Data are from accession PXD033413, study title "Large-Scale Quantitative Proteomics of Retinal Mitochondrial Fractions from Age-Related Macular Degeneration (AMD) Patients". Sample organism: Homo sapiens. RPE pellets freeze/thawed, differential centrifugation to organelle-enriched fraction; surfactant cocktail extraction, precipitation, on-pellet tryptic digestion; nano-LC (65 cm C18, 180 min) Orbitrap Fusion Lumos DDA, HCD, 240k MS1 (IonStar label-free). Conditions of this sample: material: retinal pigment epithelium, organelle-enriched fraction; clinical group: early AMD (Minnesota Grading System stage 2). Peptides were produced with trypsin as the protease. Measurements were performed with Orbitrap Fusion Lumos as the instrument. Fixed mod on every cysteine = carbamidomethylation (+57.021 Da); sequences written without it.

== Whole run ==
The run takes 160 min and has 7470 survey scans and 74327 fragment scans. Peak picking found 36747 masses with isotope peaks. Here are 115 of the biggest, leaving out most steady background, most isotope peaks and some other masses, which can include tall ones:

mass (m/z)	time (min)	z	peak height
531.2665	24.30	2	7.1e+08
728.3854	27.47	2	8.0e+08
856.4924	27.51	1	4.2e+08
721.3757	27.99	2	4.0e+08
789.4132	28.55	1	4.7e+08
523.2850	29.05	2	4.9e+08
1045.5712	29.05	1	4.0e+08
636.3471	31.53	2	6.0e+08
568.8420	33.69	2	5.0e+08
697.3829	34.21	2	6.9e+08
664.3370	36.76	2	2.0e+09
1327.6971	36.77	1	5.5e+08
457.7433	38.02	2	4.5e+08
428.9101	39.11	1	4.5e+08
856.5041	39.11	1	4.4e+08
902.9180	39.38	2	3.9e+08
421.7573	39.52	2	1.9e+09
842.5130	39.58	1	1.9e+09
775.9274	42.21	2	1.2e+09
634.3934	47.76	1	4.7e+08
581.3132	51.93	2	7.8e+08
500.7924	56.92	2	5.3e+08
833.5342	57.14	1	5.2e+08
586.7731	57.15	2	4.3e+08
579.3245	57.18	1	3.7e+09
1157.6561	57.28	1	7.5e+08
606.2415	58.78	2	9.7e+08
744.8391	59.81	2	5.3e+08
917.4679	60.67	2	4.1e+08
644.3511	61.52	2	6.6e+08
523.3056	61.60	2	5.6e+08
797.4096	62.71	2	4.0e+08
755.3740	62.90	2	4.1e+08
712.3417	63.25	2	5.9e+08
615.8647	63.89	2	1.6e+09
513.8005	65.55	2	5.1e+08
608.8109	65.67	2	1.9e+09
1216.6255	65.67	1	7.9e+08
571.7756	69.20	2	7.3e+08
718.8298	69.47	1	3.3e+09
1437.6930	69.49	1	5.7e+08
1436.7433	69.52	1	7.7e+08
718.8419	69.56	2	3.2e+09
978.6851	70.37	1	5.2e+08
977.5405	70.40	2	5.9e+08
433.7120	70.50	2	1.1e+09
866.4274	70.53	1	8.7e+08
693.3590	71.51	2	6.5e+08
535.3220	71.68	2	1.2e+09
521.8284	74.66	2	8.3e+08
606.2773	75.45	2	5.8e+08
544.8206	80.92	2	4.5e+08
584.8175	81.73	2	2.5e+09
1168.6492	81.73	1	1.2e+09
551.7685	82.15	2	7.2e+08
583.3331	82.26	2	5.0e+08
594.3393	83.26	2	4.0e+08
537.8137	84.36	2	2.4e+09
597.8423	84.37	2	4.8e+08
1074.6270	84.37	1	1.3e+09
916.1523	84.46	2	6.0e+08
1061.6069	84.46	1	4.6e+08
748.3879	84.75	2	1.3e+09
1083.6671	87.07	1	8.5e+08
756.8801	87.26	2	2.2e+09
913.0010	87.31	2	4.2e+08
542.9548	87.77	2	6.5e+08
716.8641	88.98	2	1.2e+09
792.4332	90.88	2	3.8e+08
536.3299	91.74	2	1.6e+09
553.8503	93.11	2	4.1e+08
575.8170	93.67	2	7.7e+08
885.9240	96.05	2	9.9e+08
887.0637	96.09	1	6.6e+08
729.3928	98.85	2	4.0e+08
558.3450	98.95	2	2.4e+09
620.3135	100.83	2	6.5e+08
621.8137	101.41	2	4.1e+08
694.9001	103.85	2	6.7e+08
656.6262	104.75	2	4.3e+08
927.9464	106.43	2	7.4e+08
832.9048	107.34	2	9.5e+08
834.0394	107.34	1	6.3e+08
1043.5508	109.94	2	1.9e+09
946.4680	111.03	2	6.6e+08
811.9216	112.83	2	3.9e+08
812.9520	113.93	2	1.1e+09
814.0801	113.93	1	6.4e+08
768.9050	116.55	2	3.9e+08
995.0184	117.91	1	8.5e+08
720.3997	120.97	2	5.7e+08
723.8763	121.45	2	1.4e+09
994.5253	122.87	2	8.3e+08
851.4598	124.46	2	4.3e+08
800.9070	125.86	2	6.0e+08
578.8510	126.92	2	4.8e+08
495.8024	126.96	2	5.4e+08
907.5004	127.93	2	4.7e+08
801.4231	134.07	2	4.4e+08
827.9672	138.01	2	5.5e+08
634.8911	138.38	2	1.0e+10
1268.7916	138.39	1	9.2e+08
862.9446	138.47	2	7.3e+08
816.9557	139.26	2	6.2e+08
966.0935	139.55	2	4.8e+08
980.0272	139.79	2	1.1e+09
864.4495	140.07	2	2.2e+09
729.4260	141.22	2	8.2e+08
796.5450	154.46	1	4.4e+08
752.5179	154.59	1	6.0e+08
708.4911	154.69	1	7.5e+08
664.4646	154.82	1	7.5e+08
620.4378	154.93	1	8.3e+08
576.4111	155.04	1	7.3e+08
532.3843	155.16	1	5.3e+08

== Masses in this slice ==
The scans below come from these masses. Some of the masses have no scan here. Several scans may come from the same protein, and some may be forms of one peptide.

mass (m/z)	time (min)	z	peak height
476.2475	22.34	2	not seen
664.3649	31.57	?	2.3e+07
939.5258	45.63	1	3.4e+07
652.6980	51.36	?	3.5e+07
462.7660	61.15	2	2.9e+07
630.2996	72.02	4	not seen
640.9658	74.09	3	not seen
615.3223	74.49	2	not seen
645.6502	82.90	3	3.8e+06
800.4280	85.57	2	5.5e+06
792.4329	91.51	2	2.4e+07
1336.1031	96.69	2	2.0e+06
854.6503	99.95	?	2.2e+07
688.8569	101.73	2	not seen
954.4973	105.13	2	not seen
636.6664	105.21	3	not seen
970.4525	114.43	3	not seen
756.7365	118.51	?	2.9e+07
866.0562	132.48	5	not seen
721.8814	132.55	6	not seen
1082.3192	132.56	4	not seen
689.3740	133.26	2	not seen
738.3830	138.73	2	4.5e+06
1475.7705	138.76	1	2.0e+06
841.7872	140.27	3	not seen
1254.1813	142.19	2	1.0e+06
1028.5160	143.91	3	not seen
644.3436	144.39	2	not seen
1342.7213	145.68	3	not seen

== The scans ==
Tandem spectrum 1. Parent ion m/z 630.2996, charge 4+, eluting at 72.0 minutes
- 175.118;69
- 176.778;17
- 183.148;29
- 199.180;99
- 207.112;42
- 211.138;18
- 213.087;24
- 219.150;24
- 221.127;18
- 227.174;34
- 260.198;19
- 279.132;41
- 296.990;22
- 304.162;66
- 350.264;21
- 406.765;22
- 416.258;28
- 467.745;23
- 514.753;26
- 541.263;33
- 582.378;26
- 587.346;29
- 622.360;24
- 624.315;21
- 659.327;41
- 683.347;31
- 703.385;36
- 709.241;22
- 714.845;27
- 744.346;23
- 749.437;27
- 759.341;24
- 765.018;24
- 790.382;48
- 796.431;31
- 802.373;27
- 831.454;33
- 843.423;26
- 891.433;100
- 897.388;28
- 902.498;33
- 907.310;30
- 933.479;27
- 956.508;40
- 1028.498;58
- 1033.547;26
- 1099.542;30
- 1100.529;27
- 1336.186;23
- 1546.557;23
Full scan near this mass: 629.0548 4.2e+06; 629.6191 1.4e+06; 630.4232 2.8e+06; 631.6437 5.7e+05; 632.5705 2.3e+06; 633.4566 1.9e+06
Ion assignments:
- 175.118: y1
- 416.258: y3
- 790.382: y6
- 891.433: y7
- 1028.498: y8
- 514.753: y8²⁺
- 1099.542: y9
- 659.327: y11²⁺
- 802.373: y22³⁺
- 227.174: b2
- 541.263: y9-H2O²⁺
- 714.845: y12-H2O²⁺
- 199.180: a2
Match: ILM[Oxidation]SHTSGSAAEAFAHTMQDLQR
Confidence: 85%
Source protein: Retinol-binding protein 3 (RBP3, P10745)

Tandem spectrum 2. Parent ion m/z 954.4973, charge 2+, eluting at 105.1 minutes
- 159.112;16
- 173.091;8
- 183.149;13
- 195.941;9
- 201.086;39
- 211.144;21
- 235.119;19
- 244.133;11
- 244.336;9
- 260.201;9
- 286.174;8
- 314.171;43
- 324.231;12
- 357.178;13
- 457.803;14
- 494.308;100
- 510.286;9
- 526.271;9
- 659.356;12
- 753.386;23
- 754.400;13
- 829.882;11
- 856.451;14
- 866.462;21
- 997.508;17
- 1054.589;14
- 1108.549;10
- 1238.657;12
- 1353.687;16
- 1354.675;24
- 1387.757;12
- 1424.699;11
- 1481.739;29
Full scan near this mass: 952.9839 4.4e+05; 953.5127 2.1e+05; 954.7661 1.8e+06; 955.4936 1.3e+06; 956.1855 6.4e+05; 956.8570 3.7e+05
Ion assignments:
- 260.201: y2
- 494.308: y4
- 753.386: y7
- 866.462: y8
- 997.508: y9
- 1238.657: y11
- 1353.687: y12
- 1424.699: y13
- 1481.739: y14
- 201.086: b2
- 314.171: b3
- 1108.549: y10-NH3
- 173.091: a2
- 286.174: a3
- 235.119: PH internal
- 357.178: DLQ internal
Match: AEILGADLQMLSGDPHLK
Confidence: 99%
Source protein: Retinol-binding protein 3 (RBP3, P10745)

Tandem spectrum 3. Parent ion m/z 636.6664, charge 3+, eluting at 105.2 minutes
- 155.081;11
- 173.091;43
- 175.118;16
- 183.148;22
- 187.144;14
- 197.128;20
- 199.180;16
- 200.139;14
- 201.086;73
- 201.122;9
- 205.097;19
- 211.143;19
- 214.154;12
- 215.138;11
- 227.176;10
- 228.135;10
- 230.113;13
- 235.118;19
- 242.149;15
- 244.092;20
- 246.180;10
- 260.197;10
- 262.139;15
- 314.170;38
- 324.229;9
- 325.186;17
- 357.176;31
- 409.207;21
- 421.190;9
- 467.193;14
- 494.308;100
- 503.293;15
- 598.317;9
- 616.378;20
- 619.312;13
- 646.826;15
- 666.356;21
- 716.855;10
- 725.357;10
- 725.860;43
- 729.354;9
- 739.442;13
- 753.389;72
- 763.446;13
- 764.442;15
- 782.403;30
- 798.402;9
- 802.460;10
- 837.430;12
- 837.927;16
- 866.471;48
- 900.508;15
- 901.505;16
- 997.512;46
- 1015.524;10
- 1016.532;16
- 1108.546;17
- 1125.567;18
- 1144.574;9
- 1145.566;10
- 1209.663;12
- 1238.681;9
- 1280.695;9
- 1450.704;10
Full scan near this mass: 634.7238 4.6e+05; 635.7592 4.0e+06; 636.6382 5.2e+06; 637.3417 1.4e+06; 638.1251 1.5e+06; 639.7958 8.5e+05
Same neutral mass as scan 2, at another charge and at about the same time. Shared peaks include that scan's b2, b3, y2, y4, y7, y8 and y9.
Ion assignments:
- 260.197: y2
- 494.308: y4
- 666.356: y6
- 753.389: y7
- 866.471: y8
- 997.512: y9
- 1125.567: y10
- 201.086: b2
- 314.170: b3
- 1108.546: y10-NH3
- 173.091: a2
- 242.149: LGA internal
- 244.092: GAD internal
- 357.176: DLQ internal
Match: AEILGADLQMLSGDPHLK
Confidence: 99%
Source protein: Retinol-binding protein 3 (RBP3, P10745)

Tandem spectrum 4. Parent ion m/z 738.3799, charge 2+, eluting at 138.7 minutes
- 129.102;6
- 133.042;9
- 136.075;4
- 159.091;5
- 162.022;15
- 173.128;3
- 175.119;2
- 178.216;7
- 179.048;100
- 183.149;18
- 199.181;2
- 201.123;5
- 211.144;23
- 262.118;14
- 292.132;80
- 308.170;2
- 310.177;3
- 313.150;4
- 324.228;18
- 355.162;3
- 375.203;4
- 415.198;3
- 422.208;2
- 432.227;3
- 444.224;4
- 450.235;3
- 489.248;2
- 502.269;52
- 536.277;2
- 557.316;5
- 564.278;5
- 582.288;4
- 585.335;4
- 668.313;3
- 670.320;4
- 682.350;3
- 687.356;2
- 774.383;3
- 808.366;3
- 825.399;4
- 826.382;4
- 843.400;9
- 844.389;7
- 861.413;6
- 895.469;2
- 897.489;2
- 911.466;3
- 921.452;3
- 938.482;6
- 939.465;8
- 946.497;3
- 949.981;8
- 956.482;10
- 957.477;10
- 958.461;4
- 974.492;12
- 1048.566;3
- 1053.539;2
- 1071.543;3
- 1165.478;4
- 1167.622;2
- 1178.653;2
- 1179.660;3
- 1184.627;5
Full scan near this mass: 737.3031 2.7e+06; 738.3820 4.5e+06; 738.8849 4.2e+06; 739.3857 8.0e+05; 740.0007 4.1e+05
Ion assignments:
- 179.048: y1
- 292.132: y2
- 502.269: y4
- 262.118: b2
- 375.203: b3
- 432.227: b4
- 489.248: b5
- 687.356: b7
- 774.383: b8
- 861.413: b9
- 974.492: b10
- 1071.543: b11
- 1184.627: b12
- 415.198: b4-NH3
- 670.320: b7-NH3
- 843.400: b9-H2O
- 844.389: b9-NH3
- 956.482: b10-H2O
- 957.477: b10-NH3
- 1053.539: b11-H2O
- 1167.622: b12-NH3
- 946.497: a10
- 173.128: SI-CO internal
- 183.149: IP-CO internal
- 201.123: SI internal
- 211.144: IP internal
- 313.150: GGPT internal
- 324.228: IPI internal
- 133.042: imm C(cam)
Match: FNIGGPTSSIPILC
Confidence: 99%
Source protein: Retinol-binding protein 3 (RBP3, P10745)

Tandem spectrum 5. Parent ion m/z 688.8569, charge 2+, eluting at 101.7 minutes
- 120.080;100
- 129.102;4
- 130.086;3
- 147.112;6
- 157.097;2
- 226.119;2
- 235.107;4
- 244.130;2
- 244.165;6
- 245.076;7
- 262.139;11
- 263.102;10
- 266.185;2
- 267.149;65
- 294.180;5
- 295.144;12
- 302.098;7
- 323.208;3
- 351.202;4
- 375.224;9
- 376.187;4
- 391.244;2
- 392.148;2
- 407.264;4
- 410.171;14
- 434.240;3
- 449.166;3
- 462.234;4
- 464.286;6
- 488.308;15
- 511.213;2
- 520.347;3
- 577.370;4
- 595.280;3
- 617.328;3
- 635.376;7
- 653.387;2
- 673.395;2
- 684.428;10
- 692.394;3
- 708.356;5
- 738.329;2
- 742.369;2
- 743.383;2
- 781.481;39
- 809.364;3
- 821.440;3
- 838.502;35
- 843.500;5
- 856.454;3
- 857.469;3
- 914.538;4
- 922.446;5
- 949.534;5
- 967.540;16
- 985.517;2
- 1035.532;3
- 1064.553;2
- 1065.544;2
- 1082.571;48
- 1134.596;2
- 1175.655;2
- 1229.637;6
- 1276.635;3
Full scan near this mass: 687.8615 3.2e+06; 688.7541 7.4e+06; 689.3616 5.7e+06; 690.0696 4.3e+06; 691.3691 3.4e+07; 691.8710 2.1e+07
Ion assignments:
- 147.112: y1
- 262.139: y2
- 375.224: y3
- 488.308: y4
- 684.428: y6
- 781.481: y7
- 391.244: y7²⁺
- 838.502: y8
- 967.540: y9
- 1082.571: y10
- 1229.637: y11
- 295.144: b2
- 410.171: b3
- 129.102: y1-H2O
- 130.086: y1-NH3
- 244.130: y2-H2O
- 949.534: y9-H2O
- 1064.553: y10-H2O
- 1065.544: y10-NH3
- 267.149: a2
- 235.107: FD-CO internal
- 245.076: DE internal
- 263.102: FD internal
- 294.180: PPV internal
- 302.098: DEG internal
- 351.202: GPPV internal
- 407.264: PPVL internal
- 449.166: FDEG internal
- 520.347: PPVLL internal
- 635.376: PPVLLD internal
- 120.080: imm F
Match: FFDEGPPVLLDK
Confidence: 99%
Source protein: Retinol-binding protein 3 (RBP3, P10745)

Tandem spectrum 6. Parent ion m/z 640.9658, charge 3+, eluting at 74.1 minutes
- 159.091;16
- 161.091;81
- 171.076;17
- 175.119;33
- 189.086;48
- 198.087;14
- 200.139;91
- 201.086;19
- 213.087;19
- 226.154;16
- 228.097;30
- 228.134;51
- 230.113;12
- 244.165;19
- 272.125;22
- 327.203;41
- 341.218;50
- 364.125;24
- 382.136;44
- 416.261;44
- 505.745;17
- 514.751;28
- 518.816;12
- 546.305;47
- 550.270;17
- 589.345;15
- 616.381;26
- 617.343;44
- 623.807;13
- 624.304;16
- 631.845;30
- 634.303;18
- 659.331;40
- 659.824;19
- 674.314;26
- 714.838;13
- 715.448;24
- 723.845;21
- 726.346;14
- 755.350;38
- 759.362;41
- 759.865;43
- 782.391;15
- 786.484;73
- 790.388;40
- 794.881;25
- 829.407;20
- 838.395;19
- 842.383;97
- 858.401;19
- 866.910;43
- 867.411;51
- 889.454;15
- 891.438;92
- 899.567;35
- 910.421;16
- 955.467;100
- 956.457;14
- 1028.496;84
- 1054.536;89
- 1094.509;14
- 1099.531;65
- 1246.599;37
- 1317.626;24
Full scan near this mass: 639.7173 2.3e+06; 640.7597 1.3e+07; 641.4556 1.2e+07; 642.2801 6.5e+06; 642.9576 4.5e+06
Relative to scan 1, this peptide measures about 597.29 Da lighter. The peaks in common include scan 1's y1, y3, y6, y7, y8, y8²⁺ and y9.
Ion assignments:
- 175.119: y1
- 416.261: y3
- 790.388: y6
- 891.438: y7
- 1028.496: y8
- 514.751: y8²⁺
- 1099.531: y9
- 550.270: y9²⁺
- 1246.599: y10
- 623.807: y10²⁺
- 1317.626: y11
- 723.845: y12²⁺
- 759.362: y13²⁺
- 794.881: y14²⁺
- 838.395: y15²⁺
- 866.910: y16²⁺
- 910.421: y17²⁺
- 189.086: b2
- 505.745: y8-H2O²⁺
- 714.838: y12-H2O²⁺
- 858.401: y16-NH3²⁺
- 171.076: b2-H2O
- 228.097: b3-H2O
- 161.091: a2
- 201.086: AE internal
- 230.113: SAA internal
- 272.125: AAE internal
- 624.304: y10²⁺+i
- 759.865: y13²⁺+i
- 867.411: y16²⁺+i
Match: TSGSAAEAFAHTMQDLQR
Confidence: 99%
Source protein: Retinol-binding protein 3 (RBP3, P10745)

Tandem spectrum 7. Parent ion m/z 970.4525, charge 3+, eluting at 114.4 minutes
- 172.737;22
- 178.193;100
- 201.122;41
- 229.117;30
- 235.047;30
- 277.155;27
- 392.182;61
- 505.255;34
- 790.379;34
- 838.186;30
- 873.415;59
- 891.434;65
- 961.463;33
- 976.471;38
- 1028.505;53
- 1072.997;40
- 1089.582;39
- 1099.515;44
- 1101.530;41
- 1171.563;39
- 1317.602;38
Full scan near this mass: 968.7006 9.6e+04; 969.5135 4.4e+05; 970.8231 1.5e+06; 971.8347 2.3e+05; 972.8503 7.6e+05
Relative to scan 1, this peptide measures about 391.17 Da heavier. Shared peaks include that scan's y6, y7 and y8.
Ion assignments:
- 790.379: y6
- 891.434: y7
- 1028.505: y8
- 1099.515: y9
- 1072.997: y20²⁺
- 229.117: b2
- 392.182: b3
- 873.415: y7-H2O
- 201.122: a2
- 277.155: LY internal
Match: DLYILM[Oxidation]SHTSGSAAEAFAHTMQDLQR
Confidence: 90%
Source protein: Retinol-binding protein 3 (RBP3, P10745)

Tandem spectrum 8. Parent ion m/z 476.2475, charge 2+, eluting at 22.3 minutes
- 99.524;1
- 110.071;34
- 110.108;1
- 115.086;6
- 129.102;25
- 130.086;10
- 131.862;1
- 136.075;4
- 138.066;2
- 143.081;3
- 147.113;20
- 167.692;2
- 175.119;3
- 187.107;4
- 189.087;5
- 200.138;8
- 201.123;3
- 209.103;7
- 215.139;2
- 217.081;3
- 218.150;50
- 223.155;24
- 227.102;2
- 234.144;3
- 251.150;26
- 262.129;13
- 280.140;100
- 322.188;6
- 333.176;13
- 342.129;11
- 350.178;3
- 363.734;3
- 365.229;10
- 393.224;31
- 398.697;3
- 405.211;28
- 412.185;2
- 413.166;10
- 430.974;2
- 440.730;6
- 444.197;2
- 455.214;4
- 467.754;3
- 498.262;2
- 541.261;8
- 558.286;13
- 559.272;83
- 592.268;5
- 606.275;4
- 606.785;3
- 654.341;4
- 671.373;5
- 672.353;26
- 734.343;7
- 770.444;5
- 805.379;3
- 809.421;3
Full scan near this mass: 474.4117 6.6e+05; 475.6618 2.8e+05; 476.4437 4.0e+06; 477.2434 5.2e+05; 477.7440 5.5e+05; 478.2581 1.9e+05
Ion assignments:
- 147.113: y1
- 218.150: y2
- 333.176: y3
- 559.272: y5
- 672.353: y6
- 809.421: y7
- 405.211: y7²⁺
- 440.730: y8²⁺
- 143.081: b2
- 280.140: b3
- 393.224: b4
- 734.343: b7
- 805.379: b8
- 129.102: y1-H2O
- 130.086: y1-NH3
- 200.138: y2-H2O
- 201.123: y2-NH3
- 541.261: y5-H2O
- 654.341: y6-H2O
- 262.129: b3-H2O
- 115.086: a2
- 365.229: a4
- 209.103: AH internal
- 223.155: HI-CO internal
- 227.102: PE internal
- 251.150: HI internal
- 322.188: AHI internal
- 342.129: PEN[Deamidated] internal
- 413.166: PEN[Deamidated]A internal
- 455.214: IPEN[Deamidated] internal
- 110.071: imm H
Match: AAHIPEN[Deamidated]AK
Confidence: 99%
Source protein: Retinol-binding protein 3 (RBP3, P10745)

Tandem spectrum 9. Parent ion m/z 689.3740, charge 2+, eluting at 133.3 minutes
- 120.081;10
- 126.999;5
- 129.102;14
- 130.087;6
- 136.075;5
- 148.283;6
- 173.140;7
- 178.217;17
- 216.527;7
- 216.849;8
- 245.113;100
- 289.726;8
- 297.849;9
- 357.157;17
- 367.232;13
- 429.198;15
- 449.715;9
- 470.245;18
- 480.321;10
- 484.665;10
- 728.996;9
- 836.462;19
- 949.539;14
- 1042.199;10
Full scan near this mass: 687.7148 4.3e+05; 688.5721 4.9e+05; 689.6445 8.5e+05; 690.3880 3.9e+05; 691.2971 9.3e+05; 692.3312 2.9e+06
Ion assignments:
- 245.113: y2
- 429.198: y4
- 480.321: b5
- 836.462: b8
- 949.539: b9
- 357.157: PMQ internal
- 367.232: PGIV internal
- 470.245: PMQI internal
Match: IPGIVPMQIPSPE
Confidence: 85%
Source protein: Retinol-binding protein 3 (RBP3, P10745)

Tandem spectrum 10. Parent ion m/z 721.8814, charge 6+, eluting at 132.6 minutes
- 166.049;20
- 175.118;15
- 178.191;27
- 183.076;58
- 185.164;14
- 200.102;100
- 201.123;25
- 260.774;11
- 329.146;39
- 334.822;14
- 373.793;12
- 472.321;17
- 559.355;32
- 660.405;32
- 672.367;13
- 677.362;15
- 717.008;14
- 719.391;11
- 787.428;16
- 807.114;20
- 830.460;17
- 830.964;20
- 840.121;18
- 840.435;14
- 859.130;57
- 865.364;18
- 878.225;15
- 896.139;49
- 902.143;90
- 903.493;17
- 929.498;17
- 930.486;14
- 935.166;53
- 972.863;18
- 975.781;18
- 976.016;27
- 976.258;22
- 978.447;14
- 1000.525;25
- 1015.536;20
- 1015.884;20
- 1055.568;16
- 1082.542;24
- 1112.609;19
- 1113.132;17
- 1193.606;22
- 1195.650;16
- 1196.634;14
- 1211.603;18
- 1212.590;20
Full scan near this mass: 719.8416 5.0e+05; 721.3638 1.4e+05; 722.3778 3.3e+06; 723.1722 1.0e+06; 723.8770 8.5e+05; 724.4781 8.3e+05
Ion assignments:
- 175.118: y1
- 472.321: y4
- 559.355: y5
- 660.405: y6
- 830.460: y15²⁺
- 1055.568: y19²⁺
- 787.428: y21³⁺
- 840.121: y23³⁺
- 859.130: y24³⁺
- 902.143: y25³⁺
- 935.166: y26³⁺
- 972.863: y27³⁺
- 1015.536: y29³⁺
- 200.102: b2
- 329.146: b3
- 1082.542: b9
- 183.076: b2-NH3
- 201.123: SL internal
- 830.964: y15²⁺+i
Match: AQEVLEFHQSLGALVEGTGHLLEAHYARPEVVGQTSALLR
Confidence: 90%
Source protein: Retinol-binding protein 3 (RBP3, P10745)

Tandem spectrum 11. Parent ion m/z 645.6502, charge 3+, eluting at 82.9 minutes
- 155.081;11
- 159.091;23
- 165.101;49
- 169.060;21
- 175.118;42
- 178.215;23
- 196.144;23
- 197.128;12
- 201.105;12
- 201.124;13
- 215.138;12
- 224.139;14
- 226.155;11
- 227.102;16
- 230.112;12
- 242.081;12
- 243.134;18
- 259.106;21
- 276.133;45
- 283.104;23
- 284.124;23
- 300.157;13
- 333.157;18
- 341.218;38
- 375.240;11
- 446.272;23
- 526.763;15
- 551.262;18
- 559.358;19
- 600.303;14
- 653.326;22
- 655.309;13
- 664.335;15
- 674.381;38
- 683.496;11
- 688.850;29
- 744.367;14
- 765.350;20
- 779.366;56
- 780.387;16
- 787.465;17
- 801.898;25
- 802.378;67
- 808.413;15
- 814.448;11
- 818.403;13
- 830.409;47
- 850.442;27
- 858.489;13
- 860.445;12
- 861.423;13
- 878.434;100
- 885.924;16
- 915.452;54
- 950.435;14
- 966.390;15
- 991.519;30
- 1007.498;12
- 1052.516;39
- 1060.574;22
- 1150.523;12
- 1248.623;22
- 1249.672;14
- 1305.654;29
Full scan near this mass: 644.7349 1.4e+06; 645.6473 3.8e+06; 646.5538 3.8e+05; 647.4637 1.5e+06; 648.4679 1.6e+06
Ion assignments:
- 175.118: y1
- 655.309: y5
- 802.378: y6
- 915.452: y7
- 1052.516: y8
- 526.763: y8²⁺
- 1248.623: y10
- 1305.654: y11
- 653.326: y11²⁺
- 688.850: y12²⁺
- 801.898: y14²⁺
- 830.409: y15²⁺
- 276.133: b2
- 333.157: b3
- 744.367: y13-H2O²⁺
- 885.924: y16-NH3²⁺
- 259.106: b2-NH3
- 284.124: GPE internal
Match: FQGPEAGPVHLFTTYDR
Confidence: 99%
Source protein: Retinol-binding protein 3 (RBP3, P10745)

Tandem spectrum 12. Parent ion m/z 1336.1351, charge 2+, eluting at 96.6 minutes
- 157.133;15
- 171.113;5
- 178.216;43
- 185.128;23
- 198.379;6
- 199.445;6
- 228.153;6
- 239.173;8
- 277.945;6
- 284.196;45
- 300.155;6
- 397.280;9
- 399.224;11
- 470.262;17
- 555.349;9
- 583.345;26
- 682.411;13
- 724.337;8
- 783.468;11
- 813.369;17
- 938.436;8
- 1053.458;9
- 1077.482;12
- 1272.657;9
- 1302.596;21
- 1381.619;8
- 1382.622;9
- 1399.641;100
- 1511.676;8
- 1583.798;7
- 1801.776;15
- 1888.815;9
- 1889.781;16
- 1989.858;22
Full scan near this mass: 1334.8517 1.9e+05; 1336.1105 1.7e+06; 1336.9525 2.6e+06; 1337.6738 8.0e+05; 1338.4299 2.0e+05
Ion assignments:
- 813.369: y7
- 1077.482: y9
- 1302.596: y11
- 1399.641: y12
- 1801.776: y16
- 1888.815: y17
- 1989.858: y18
- 185.128: b2
- 284.196: b3
- 397.280: b4
- 583.345: b6
- 682.411: b7
- 783.468: b8
- 1382.622: y12-NH3
- 157.133: a2
- 555.349: a6
- 171.113: IG internal
- 300.155: IGE internal
- 399.224: VIGE internal
- 724.337: PPQTYH internal
Match: ALVIGEVTSGGCQPPQTYHVDDTNL
Confidence: 90%
Source protein: Retinol-binding protein 3 (RBP3, P10745)

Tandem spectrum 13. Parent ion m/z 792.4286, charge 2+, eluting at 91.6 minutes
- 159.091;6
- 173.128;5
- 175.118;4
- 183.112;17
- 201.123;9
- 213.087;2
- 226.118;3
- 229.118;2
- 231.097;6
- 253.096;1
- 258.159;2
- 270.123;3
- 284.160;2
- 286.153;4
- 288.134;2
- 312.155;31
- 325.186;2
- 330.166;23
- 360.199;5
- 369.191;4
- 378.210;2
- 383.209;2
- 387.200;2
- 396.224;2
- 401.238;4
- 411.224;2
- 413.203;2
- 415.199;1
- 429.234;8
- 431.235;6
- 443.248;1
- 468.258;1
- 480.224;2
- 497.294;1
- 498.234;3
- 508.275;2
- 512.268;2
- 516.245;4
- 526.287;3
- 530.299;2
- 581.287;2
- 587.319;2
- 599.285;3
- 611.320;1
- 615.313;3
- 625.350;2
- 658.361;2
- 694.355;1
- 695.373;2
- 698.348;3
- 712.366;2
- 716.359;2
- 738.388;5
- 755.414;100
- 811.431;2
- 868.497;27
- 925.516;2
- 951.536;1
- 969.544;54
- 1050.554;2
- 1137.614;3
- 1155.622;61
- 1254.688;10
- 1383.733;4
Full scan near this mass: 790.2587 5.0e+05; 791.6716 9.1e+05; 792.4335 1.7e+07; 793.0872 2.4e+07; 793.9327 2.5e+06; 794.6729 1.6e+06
Ion assignments:
- 175.118: y1
- 360.199: y3
- 431.235: y4
- 530.299: y5
- 658.361: y6
- 755.414: y7
- 378.210: y7²⁺
- 868.497: y8
- 969.544: y9
- 1155.622: y10
- 1254.688: y11
- 1383.733: y12
- 201.123: b2
- 330.166: b3
- 429.234: b4
- 615.313: b5
- 716.359: b6
- 286.153: y2-NH3
- 738.388: y7-NH3
- 951.536: y9-H2O
- 1137.614: y10-H2O
- 183.112: b2-H2O
- 312.155: b3-H2O
- 411.224: b4-H2O
- 698.348: b6-H2O
- 811.431: b7-H2O
- 173.128: a2
- 401.238: a4
- 587.319: a5
- 213.087: TE-H2O internal
- 226.118: PQ internal
- 229.118: EV internal
- 231.097: TE internal
- 270.123: WT-H2O internal
- 288.134: WT internal
- 325.186: PQV internal
- 369.191: VWT-H2O internal
- 387.200: VWT internal
- 396.224: PQVA internal
- 415.199: EVW internal
- 516.245: TEVW internal
- 159.091: imm W
Match: VTEVWTLPQVAGQR
Confidence: 99%
Source protein: Retinol-binding protein 3 (RBP3, P10745)

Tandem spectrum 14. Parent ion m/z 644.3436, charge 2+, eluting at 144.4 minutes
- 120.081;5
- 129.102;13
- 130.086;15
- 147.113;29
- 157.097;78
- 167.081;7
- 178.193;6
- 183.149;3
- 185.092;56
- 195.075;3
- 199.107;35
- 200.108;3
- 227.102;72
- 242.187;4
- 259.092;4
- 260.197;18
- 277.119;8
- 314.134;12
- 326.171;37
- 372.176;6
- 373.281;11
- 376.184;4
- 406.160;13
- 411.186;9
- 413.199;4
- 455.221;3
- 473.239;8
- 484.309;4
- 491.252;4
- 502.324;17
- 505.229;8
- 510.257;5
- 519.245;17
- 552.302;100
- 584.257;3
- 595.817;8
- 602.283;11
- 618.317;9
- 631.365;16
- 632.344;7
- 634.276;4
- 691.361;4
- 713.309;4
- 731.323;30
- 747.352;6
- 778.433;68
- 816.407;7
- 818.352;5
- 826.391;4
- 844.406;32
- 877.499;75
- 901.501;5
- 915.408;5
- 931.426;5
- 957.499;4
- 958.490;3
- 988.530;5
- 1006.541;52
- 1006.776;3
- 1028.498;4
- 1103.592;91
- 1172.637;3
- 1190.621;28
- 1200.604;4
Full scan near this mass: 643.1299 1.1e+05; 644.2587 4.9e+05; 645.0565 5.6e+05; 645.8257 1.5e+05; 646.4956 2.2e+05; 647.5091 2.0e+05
Ion assignments:
- 147.113: y1
- 260.197: y2
- 373.281: y3
- 502.324: y4
- 631.365: y5
- 778.433: y6
- 877.499: y7
- 1006.541: y8
- 1103.592: y9
- 552.302: y9²⁺
- 1190.621: y10
- 595.817: y10²⁺
- 185.092: b2
- 411.186: b4
- 510.257: b5
- 915.408: b8
- 1028.498: b9
- 129.102: y1-H2O
- 130.086: y1-NH3
- 242.187: y2-H2O
- 484.309: y4-H2O
- 988.530: y8-H2O
- 167.081: b2-H2O
- 157.097: a2
- 199.107: PE-CO internal
- 227.102: PE internal
- 259.092: EE internal
- 277.119: FE internal
- 314.134: SPE internal
- 326.171: PEV internal
- 372.176: EEL internal
- 376.184: EVF internal
- 406.160: FEE internal
- 413.199: SPEV internal
- 473.239: PEVF internal
- 505.229: EVFE internal
- 519.245: FEEL internal
- 602.283: PEVFE internal
- 731.323: PEVFEE internal
- 120.081: imm F
- 200.108: PE-CO internal+i
Match: PSPEVFEELIK
Confidence: 99%
Source protein: Retinol-binding protein 3 (RBP3, P10745)

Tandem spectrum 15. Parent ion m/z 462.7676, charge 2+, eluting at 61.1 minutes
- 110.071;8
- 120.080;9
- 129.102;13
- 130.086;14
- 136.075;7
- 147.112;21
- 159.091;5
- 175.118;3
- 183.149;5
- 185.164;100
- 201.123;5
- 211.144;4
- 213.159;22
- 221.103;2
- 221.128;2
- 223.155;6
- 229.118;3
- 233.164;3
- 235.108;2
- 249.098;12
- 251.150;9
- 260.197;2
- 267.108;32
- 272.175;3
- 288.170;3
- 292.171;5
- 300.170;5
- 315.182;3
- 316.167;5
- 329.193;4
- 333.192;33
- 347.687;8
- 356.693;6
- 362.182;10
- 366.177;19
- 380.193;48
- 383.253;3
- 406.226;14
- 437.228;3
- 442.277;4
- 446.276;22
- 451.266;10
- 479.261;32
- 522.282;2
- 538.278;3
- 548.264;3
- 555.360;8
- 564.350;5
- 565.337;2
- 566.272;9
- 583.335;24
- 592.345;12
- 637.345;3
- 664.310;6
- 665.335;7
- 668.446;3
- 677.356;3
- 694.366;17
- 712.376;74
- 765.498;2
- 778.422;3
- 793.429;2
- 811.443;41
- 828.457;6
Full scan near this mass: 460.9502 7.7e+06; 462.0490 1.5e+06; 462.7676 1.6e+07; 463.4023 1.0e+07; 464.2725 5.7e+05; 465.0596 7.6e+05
Ion assignments:
- 147.112: y1
- 333.192: y2
- 446.276: y3
- 583.335: y4
- 292.171: y4²⁺
- 712.376: y5
- 356.693: y5²⁺
- 811.443: y6
- 406.226: y6²⁺
- 213.159: b2
- 479.261: b4
- 592.345: b5
- 778.422: b6
- 129.102: y1-H2O
- 130.086: y1-NH3
- 315.182: y2-H2O
- 316.167: y2-NH3
- 694.366: y5-H2O
- 347.687: y5-H2O²⁺
- 793.429: y6-H2O
- 185.164: a2
- 451.266: a4
- 564.350: a5
- 201.123: VE-CO internal
- 223.155: HI-CO internal
- 229.118: VE internal
- 249.098: EH-H2O internal
- 251.150: HI internal
- 267.108: EH internal
- 272.175: IW-CO internal
- 300.170: IW internal
- 362.182: EHI-H2O internal
- 366.177: VEH internal
- 380.193: EHI internal
- 437.228: HIW internal
- 566.272: EHIW internal
- 110.071: imm H
- 159.091: imm W
Match: LVEHIWK
Confidence: 99%
Source protein: Retinol-binding protein 3 (RBP3, P10745)

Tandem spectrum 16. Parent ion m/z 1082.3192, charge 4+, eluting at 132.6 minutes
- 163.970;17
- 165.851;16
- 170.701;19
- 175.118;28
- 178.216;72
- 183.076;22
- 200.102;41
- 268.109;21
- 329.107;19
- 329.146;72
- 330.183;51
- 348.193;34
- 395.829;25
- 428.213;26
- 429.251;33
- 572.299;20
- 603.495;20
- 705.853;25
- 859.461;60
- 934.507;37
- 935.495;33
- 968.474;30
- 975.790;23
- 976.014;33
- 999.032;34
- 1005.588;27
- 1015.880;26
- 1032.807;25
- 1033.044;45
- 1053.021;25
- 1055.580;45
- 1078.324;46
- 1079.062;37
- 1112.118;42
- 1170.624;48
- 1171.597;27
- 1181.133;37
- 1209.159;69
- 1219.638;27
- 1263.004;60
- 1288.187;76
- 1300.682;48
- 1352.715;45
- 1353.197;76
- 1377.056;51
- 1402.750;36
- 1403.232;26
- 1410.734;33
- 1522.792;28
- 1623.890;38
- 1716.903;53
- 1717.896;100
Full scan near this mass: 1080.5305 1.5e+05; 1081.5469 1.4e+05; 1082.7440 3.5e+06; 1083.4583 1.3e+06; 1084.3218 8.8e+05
Same neutral mass as scan 10, at another charge and at about the same time. Shared peaks include scan 10's b2, b3, y1 and y19²⁺.
Ion assignments:
- 175.118: y1
- 934.507: y17²⁺
- 999.032: y18²⁺
- 1055.580: y19²⁺
- 1112.118: y20²⁺
- 1209.159: y22²⁺
- 1288.187: y24²⁺
- 1352.715: y25²⁺
- 1522.792: y29²⁺
- 1170.624: y33³⁺
- 1219.638: y34³⁺
- 200.102: b2
- 329.146: b3
- 428.213: b4
- 705.853: b13²⁺
- 183.076: b2-NH3
Match: AQEVLEFHQSLGALVEGTGHLLEAHYARPEVVGQTSALLR
Confidence: 90%
Source protein: Retinol-binding protein 3 (RBP3, P10745)

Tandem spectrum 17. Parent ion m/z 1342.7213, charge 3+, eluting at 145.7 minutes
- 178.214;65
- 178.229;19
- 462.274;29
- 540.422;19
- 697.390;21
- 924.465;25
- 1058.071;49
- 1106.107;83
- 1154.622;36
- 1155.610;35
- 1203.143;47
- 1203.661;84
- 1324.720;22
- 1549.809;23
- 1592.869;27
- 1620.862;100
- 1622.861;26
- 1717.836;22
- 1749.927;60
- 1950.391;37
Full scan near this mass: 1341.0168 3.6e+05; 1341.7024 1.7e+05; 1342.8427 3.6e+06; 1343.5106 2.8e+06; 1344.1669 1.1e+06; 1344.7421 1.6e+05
Ion assignments:
- 1749.927: y15
- 1106.107: y20²⁺
- 1154.622: y21²⁺
- 1203.143: y22²⁺
- 697.390: b6
- 1549.809: b14
- 1620.862: b15
- 1592.869: a15
Match: LLVFHSPGELVVEEAPPPPPAVPSPEELTYLIEALFK via the M+1 peak
Confidence: 60%
Source protein: Retinol-binding protein 3 (RBP3, P10745), if the peptide is right

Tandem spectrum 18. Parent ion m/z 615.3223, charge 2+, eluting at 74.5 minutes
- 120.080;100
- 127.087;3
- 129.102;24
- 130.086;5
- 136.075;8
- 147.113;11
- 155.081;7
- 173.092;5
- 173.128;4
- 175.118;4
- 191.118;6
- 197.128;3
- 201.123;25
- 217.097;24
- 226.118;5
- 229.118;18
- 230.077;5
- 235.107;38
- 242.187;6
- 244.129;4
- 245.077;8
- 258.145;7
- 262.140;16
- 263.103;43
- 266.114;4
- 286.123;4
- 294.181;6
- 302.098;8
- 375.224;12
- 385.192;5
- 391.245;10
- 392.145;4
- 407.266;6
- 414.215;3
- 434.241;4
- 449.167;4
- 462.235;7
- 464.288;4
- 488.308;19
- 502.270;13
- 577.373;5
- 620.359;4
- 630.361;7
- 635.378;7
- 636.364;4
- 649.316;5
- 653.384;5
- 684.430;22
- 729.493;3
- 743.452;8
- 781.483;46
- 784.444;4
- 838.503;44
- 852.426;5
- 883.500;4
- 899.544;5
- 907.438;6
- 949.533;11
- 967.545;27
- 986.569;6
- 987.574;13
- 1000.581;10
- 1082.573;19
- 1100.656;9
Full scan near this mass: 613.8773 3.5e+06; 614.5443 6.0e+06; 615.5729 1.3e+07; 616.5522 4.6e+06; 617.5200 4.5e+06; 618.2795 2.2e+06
Against scan 5, this peptide measures about 147.07 Da lighter. The peaks in common include scan 5's y3, y4, y6, y7, y7²⁺, y8, y9 and y10. Moved by the same mass: that scan's b3 to 263.103 (b2 here).
Ion assignments:
- 147.113: y1
- 262.140: y2
- 375.224: y3
- 488.308: y4
- 684.430: y6
- 781.483: y7
- 391.245: y7²⁺
- 838.503: y8
- 967.545: y9
- 1082.573: y10
- 263.103: b2
- 392.145: b3
- 449.167: b4
- 129.102: y1-H2O
- 130.086: y1-NH3
- 244.129: y2-H2O
- 949.533: y9-H2O
- 235.107: a2
- 127.087: GP-CO internal
- 155.081: GP internal
- 197.128: PV internal
- 201.123: LD-CO internal
- 229.118: LD internal
- 245.077: DE internal
- 294.181: PPV internal
- 302.098: DEG internal
- 407.266: PPVL internal
- 635.378: PPVLLD internal
- 120.080: imm F
Match: FDEGPPVLLDK
Confidence: 99%
Source protein: Retinol-binding protein 3 (RBP3, P10745)

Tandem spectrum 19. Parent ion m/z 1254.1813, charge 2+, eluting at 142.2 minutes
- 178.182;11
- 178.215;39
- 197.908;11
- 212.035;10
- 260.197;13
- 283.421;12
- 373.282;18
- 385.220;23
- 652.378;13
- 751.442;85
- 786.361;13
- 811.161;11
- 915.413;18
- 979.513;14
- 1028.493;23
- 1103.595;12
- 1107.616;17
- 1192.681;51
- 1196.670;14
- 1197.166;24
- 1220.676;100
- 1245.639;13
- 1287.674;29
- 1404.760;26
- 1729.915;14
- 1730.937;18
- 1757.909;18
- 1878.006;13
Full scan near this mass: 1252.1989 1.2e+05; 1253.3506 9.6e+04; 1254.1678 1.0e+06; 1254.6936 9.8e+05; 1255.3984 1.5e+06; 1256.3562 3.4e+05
Against scan 14, this peptide measures about 1219.68 Da heavier. The peaks in common include that scan's y2, y3 and y9. Shifted by that mass: scan 14's b2 to 1404.760 (b13 here), b5 to 1729.915 (b16 here).
Ion assignments:
- 260.197: y2
- 373.282: y3
- 1103.595: y9
- 1287.674: y11
- 1196.670: y21²⁺
- 385.220: b3
- 652.378: b6
- 751.442: b7
- 1107.616: b10
- 1220.676: b11
- 1404.760: b13
- 1729.915: b16
- 1192.681: a11
- 1197.166: y21²⁺+i
Match: DRIPGIVPMQIPSPEVFEELIK
Confidence: 90%
Source protein: Retinol-binding protein 3 (RBP3, P10745)

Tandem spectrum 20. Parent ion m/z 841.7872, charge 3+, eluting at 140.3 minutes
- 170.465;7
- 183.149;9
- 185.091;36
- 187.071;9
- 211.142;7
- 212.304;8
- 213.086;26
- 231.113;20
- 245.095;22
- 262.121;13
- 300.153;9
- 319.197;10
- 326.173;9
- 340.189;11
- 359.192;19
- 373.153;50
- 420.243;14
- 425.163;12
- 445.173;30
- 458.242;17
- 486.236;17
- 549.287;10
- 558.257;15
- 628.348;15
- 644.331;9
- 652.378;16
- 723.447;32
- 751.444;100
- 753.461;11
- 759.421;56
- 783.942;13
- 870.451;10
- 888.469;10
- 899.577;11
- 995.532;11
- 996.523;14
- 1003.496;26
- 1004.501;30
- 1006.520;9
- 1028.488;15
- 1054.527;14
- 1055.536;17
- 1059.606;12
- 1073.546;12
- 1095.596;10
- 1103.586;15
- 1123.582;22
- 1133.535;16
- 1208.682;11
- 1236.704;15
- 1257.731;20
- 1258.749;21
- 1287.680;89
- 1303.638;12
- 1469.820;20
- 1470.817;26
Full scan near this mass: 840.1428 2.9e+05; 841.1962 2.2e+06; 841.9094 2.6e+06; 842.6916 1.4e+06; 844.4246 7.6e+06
Compared with scan 19, this peptide measures about 15.99 Da heavier. Recurring here: scan 19's b6, b7, y9 and y11.
Ion assignments:
- 1103.586: y9
- 1287.680: y11
- 652.378: b6
- 751.444: b7
- 995.532: b9
- 1123.582: b10
- 723.447: a7
- 1095.596: a10
- 326.173: PEV internal
- 373.153: PM[Oxidation]Q internal
- 486.236: PM[Oxidation]QI internal
Match: DRIPGIVPM[Oxidation]QIPSPEVFEELIK
Confidence: 90%
Source protein: Retinol-binding protein 3 (RBP3, P10745)

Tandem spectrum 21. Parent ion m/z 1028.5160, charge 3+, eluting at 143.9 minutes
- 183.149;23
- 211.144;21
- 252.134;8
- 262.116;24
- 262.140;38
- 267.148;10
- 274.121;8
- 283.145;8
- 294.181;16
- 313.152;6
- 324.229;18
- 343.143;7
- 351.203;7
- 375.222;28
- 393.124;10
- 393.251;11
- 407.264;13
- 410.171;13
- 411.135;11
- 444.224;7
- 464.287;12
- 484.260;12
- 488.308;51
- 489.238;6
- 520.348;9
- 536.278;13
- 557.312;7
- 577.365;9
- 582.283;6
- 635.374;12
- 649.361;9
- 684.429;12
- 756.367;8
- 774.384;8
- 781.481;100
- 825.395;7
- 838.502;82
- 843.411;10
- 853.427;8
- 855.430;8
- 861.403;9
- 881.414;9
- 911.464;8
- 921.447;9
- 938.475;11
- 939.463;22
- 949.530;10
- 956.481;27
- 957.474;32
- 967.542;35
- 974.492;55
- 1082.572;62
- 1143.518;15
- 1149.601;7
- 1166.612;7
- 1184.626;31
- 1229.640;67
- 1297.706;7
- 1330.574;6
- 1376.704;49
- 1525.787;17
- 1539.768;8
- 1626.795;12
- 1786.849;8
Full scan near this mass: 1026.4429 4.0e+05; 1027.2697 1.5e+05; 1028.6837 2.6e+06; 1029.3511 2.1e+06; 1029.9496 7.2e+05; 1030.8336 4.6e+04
Against scan 4, the neutral mass is about 1607.78 Da heavier. Recurring here: scan 4's b2, b5, b8, b9, b10 and b12. Moved by the same mass: scan 4's y1 to 1786.849 (y15 here).
Ion assignments:
- 262.140: y2
- 375.222: y3
- 488.308: y4
- 684.429: y6
- 781.481: y7
- 838.502: y8
- 967.542: y9
- 1082.572: y10
- 1229.640: y11
- 1376.704: y12
- 1539.768: y13
- 1626.795: y14
- 1786.849: y15
- 262.116: b2
- 489.238: b5
- 774.384: b8
- 861.403: b9
- 974.492: b10
- 1184.626: b12
- 1297.706: b13
- 949.530: y9-H2O
- 756.367: b8-H2O
- 956.481: b10-H2O
- 957.474: b10-NH3
- 1166.612: b12-H2O
- 183.149: IP-CO internal
- 211.144: IP internal
- 252.134: GPP internal
- 274.121: LC internal
- 294.181: PPV internal
- 313.152: GGPT internal
- 324.229: IPI internal
- 351.203: GPPV internal
- 393.124: CSY-H2O internal
- 407.264: PPVL internal
- 410.171: FFD internal
- 411.135: CSY internal
- 484.260: PILC internal
- 520.348: PPVLL internal
- 635.374: PPVLLD internal
Match: FNIGGPTSSIPILCSYFFDEGPPVLLDK
Confidence: 99%
Source protein: Retinol-binding protein 3 (RBP3, P10745)

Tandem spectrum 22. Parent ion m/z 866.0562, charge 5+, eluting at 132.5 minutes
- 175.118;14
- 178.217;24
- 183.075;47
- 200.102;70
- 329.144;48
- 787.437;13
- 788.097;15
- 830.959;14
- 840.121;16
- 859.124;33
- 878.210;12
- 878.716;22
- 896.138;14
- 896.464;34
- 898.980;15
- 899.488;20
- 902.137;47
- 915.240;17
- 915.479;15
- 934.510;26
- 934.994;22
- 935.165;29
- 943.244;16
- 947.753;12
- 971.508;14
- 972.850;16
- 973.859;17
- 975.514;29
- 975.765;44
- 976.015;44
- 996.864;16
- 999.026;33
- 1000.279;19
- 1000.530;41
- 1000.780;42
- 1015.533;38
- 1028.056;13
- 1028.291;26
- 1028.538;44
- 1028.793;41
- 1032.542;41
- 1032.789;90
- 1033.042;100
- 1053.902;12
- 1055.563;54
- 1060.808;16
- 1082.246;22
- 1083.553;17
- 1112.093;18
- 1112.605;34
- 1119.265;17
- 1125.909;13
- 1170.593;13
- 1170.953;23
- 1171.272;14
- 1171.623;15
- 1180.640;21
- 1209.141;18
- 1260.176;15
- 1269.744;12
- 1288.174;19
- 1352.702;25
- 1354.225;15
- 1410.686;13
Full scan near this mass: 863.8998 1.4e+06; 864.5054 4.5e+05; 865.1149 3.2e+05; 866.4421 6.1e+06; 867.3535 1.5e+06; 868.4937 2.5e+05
The same neutral mass as scan 10, at another charge and at about the same time. Recurring here: that scan's y19²⁺, y21³⁺, y23³⁺, y24³⁺, y25³⁺, y26³⁺, y27³⁺ and y29³⁺.
Ion assignments:
- 175.118: y1
- 898.980: y16²⁺
- 934.510: y17²⁺
- 999.026: y18²⁺
- 1055.563: y19²⁺
- 1112.093: y20²⁺
- 1180.640: y21²⁺
- 787.437: y21³⁺
- 1209.141: y22²⁺
- 840.121: y23³⁺
- 1288.174: y24²⁺
- 859.124: y24³⁺
- 1352.702: y25²⁺
- 902.137: y25³⁺
- 935.165: y26³⁺
- 972.850: y27³⁺
- 1015.533: y29³⁺
- 1082.246: y31³⁺
- 200.102: b2
- 329.144: b3
- 1410.686: b13
- 1171.623: y21-H2O²⁺
- 183.075: b2-NH3
- 896.464: b17-NH3²⁺
- 899.488: y16²⁺+i
Match: AQEVLEFHQSLGALVEGTGHLLEAHYARPEVVGQTSALLR
Confidence: 90%
Source protein: Retinol-binding protein 3 (RBP3, P10745)

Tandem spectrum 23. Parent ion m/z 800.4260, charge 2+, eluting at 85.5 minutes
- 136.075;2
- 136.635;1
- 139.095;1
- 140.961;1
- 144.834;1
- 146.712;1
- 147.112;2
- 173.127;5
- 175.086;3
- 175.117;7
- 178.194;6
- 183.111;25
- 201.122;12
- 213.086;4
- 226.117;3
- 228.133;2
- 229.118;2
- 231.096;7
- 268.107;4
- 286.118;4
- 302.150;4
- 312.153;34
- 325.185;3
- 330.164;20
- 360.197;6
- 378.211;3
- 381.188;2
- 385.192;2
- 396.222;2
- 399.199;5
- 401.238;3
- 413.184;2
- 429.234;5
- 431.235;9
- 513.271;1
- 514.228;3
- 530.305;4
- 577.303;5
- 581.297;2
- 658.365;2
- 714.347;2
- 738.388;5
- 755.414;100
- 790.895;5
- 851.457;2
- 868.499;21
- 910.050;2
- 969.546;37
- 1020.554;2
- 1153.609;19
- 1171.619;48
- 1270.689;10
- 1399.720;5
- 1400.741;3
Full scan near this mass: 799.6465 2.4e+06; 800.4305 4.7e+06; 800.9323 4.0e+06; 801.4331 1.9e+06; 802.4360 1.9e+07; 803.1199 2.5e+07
Compared with scan 13, this peptide measures about 15.99 Da heavier. Shared peaks include scan 13's y3, y4, y5, y6, y7, y7²⁺, y8 and y9. Moved by the same mass: scan 13's y10 to 1171.619, y11 to 1270.689, y12 to 1399.720.
Ion assignments:
- 175.117: y1
- 360.197: y3
- 431.235: y4
- 530.305: y5
- 658.365: y6
- 755.414: y7
- 378.211: y7²⁺
- 868.499: y8
- 969.546: y9
- 1171.619: y10
- 1270.689: y11
- 1399.720: y12
- 201.122: b2
- 330.164: b3
- 429.234: b4
- 738.388: y7-NH3
- 1153.609: y10-H2O
- 577.303: y10-H2O²⁺
- 183.111: b2-H2O
- 312.153: b3-H2O
- 714.347: b6-H2O
- 173.127: a2
- 401.238: a4
- 213.086: TE-H2O internal
- 226.117: PQ internal
- 228.133: QV internal
- 229.118: EV internal
- 231.096: TE internal
- 302.150: VW[Oxidation] internal
- 325.185: PQV internal
- 396.222: PQVA internal
Match: VTEVW[Oxidation]TLPQVAGQR
Confidence: 90%
Source protein: Retinol-binding protein 3 (RBP3, P10745)

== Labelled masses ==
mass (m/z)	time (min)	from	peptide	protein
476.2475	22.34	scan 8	AAHIPEN[Deamidated]AK	RBP3
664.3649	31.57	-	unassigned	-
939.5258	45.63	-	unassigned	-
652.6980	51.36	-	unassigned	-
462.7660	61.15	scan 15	LVEHIWK	RBP3
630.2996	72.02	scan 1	ILM[Oxidation]SHTSGSAAEAFAHTMQDLQR	RBP3
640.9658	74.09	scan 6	TSGSAAEAFAHTMQDLQR	RBP3
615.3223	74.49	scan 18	FDEGPPVLLDK	RBP3
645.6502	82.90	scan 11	FQGPEAGPVHLFTTYDR	RBP3
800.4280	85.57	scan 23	VTEVW[Oxidation]TLPQVAGQR	RBP3
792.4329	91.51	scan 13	VTEVWTLPQVAGQR	RBP3
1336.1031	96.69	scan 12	ALVIGEVTSGGCQPPQTYHVDDTNL	RBP3
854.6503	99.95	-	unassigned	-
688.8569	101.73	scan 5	FFDEGPPVLLDK	RBP3
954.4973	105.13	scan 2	AEILGADLQMLSGDPHLK	RBP3
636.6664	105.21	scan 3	AEILGADLQMLSGDPHLK	RBP3
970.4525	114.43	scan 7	DLYILM[Oxidation]SHTSGSAAEAFAHTMQDLQR	RBP3
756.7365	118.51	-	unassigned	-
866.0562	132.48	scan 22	AQEVLEFHQSLGALVEGTGHLLEAHYARPEVVGQTSALLR	RBP3
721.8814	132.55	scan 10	AQEVLEFHQSLGALVEGTGHLLEAHYARPEVVGQTSALLR	RBP3
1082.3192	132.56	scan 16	AQEVLEFHQSLGALVEGTGHLLEAHYARPEVVGQTSALLR	RBP3
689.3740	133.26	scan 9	IPGIVPMQIPSPE	RBP3
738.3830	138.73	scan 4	FNIGGPTSSIPILC	RBP3
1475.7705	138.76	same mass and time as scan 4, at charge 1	FNIGGPTSSIPILC	RBP3
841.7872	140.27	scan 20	DRIPGIVPM[Oxidation]QIPSPEVFEELIK	RBP3
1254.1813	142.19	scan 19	DRIPGIVPMQIPSPEVFEELIK	RBP3
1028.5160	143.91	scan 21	FNIGGPTSSIPILCSYFFDEGPPVLLDK	RBP3
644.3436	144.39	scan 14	PSPEVFEELIK	RBP3
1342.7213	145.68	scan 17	LLVFHSPGELVVEEAPPPPPAVPSPEELTYLIEALFK via the M+1 peak (uncertain)	RBP3, if the peptide is right

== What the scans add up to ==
- Scans 1, 2, 3, 4, 5, 6, 7, 8, 9, 10, 11, 12, 13, 14, 15, 16, 18, 19, 20, 21, 22 and 23: 17 peptides of Retinol-binding protein 3 (RBP3, P10745). These scans cover residues 496-512, 626-665, 820-833, 839-864, 982-1030, 1063-1069, 1083-1110 and 1164-1188 of its 1247 residues. Scan 17 may belong here too.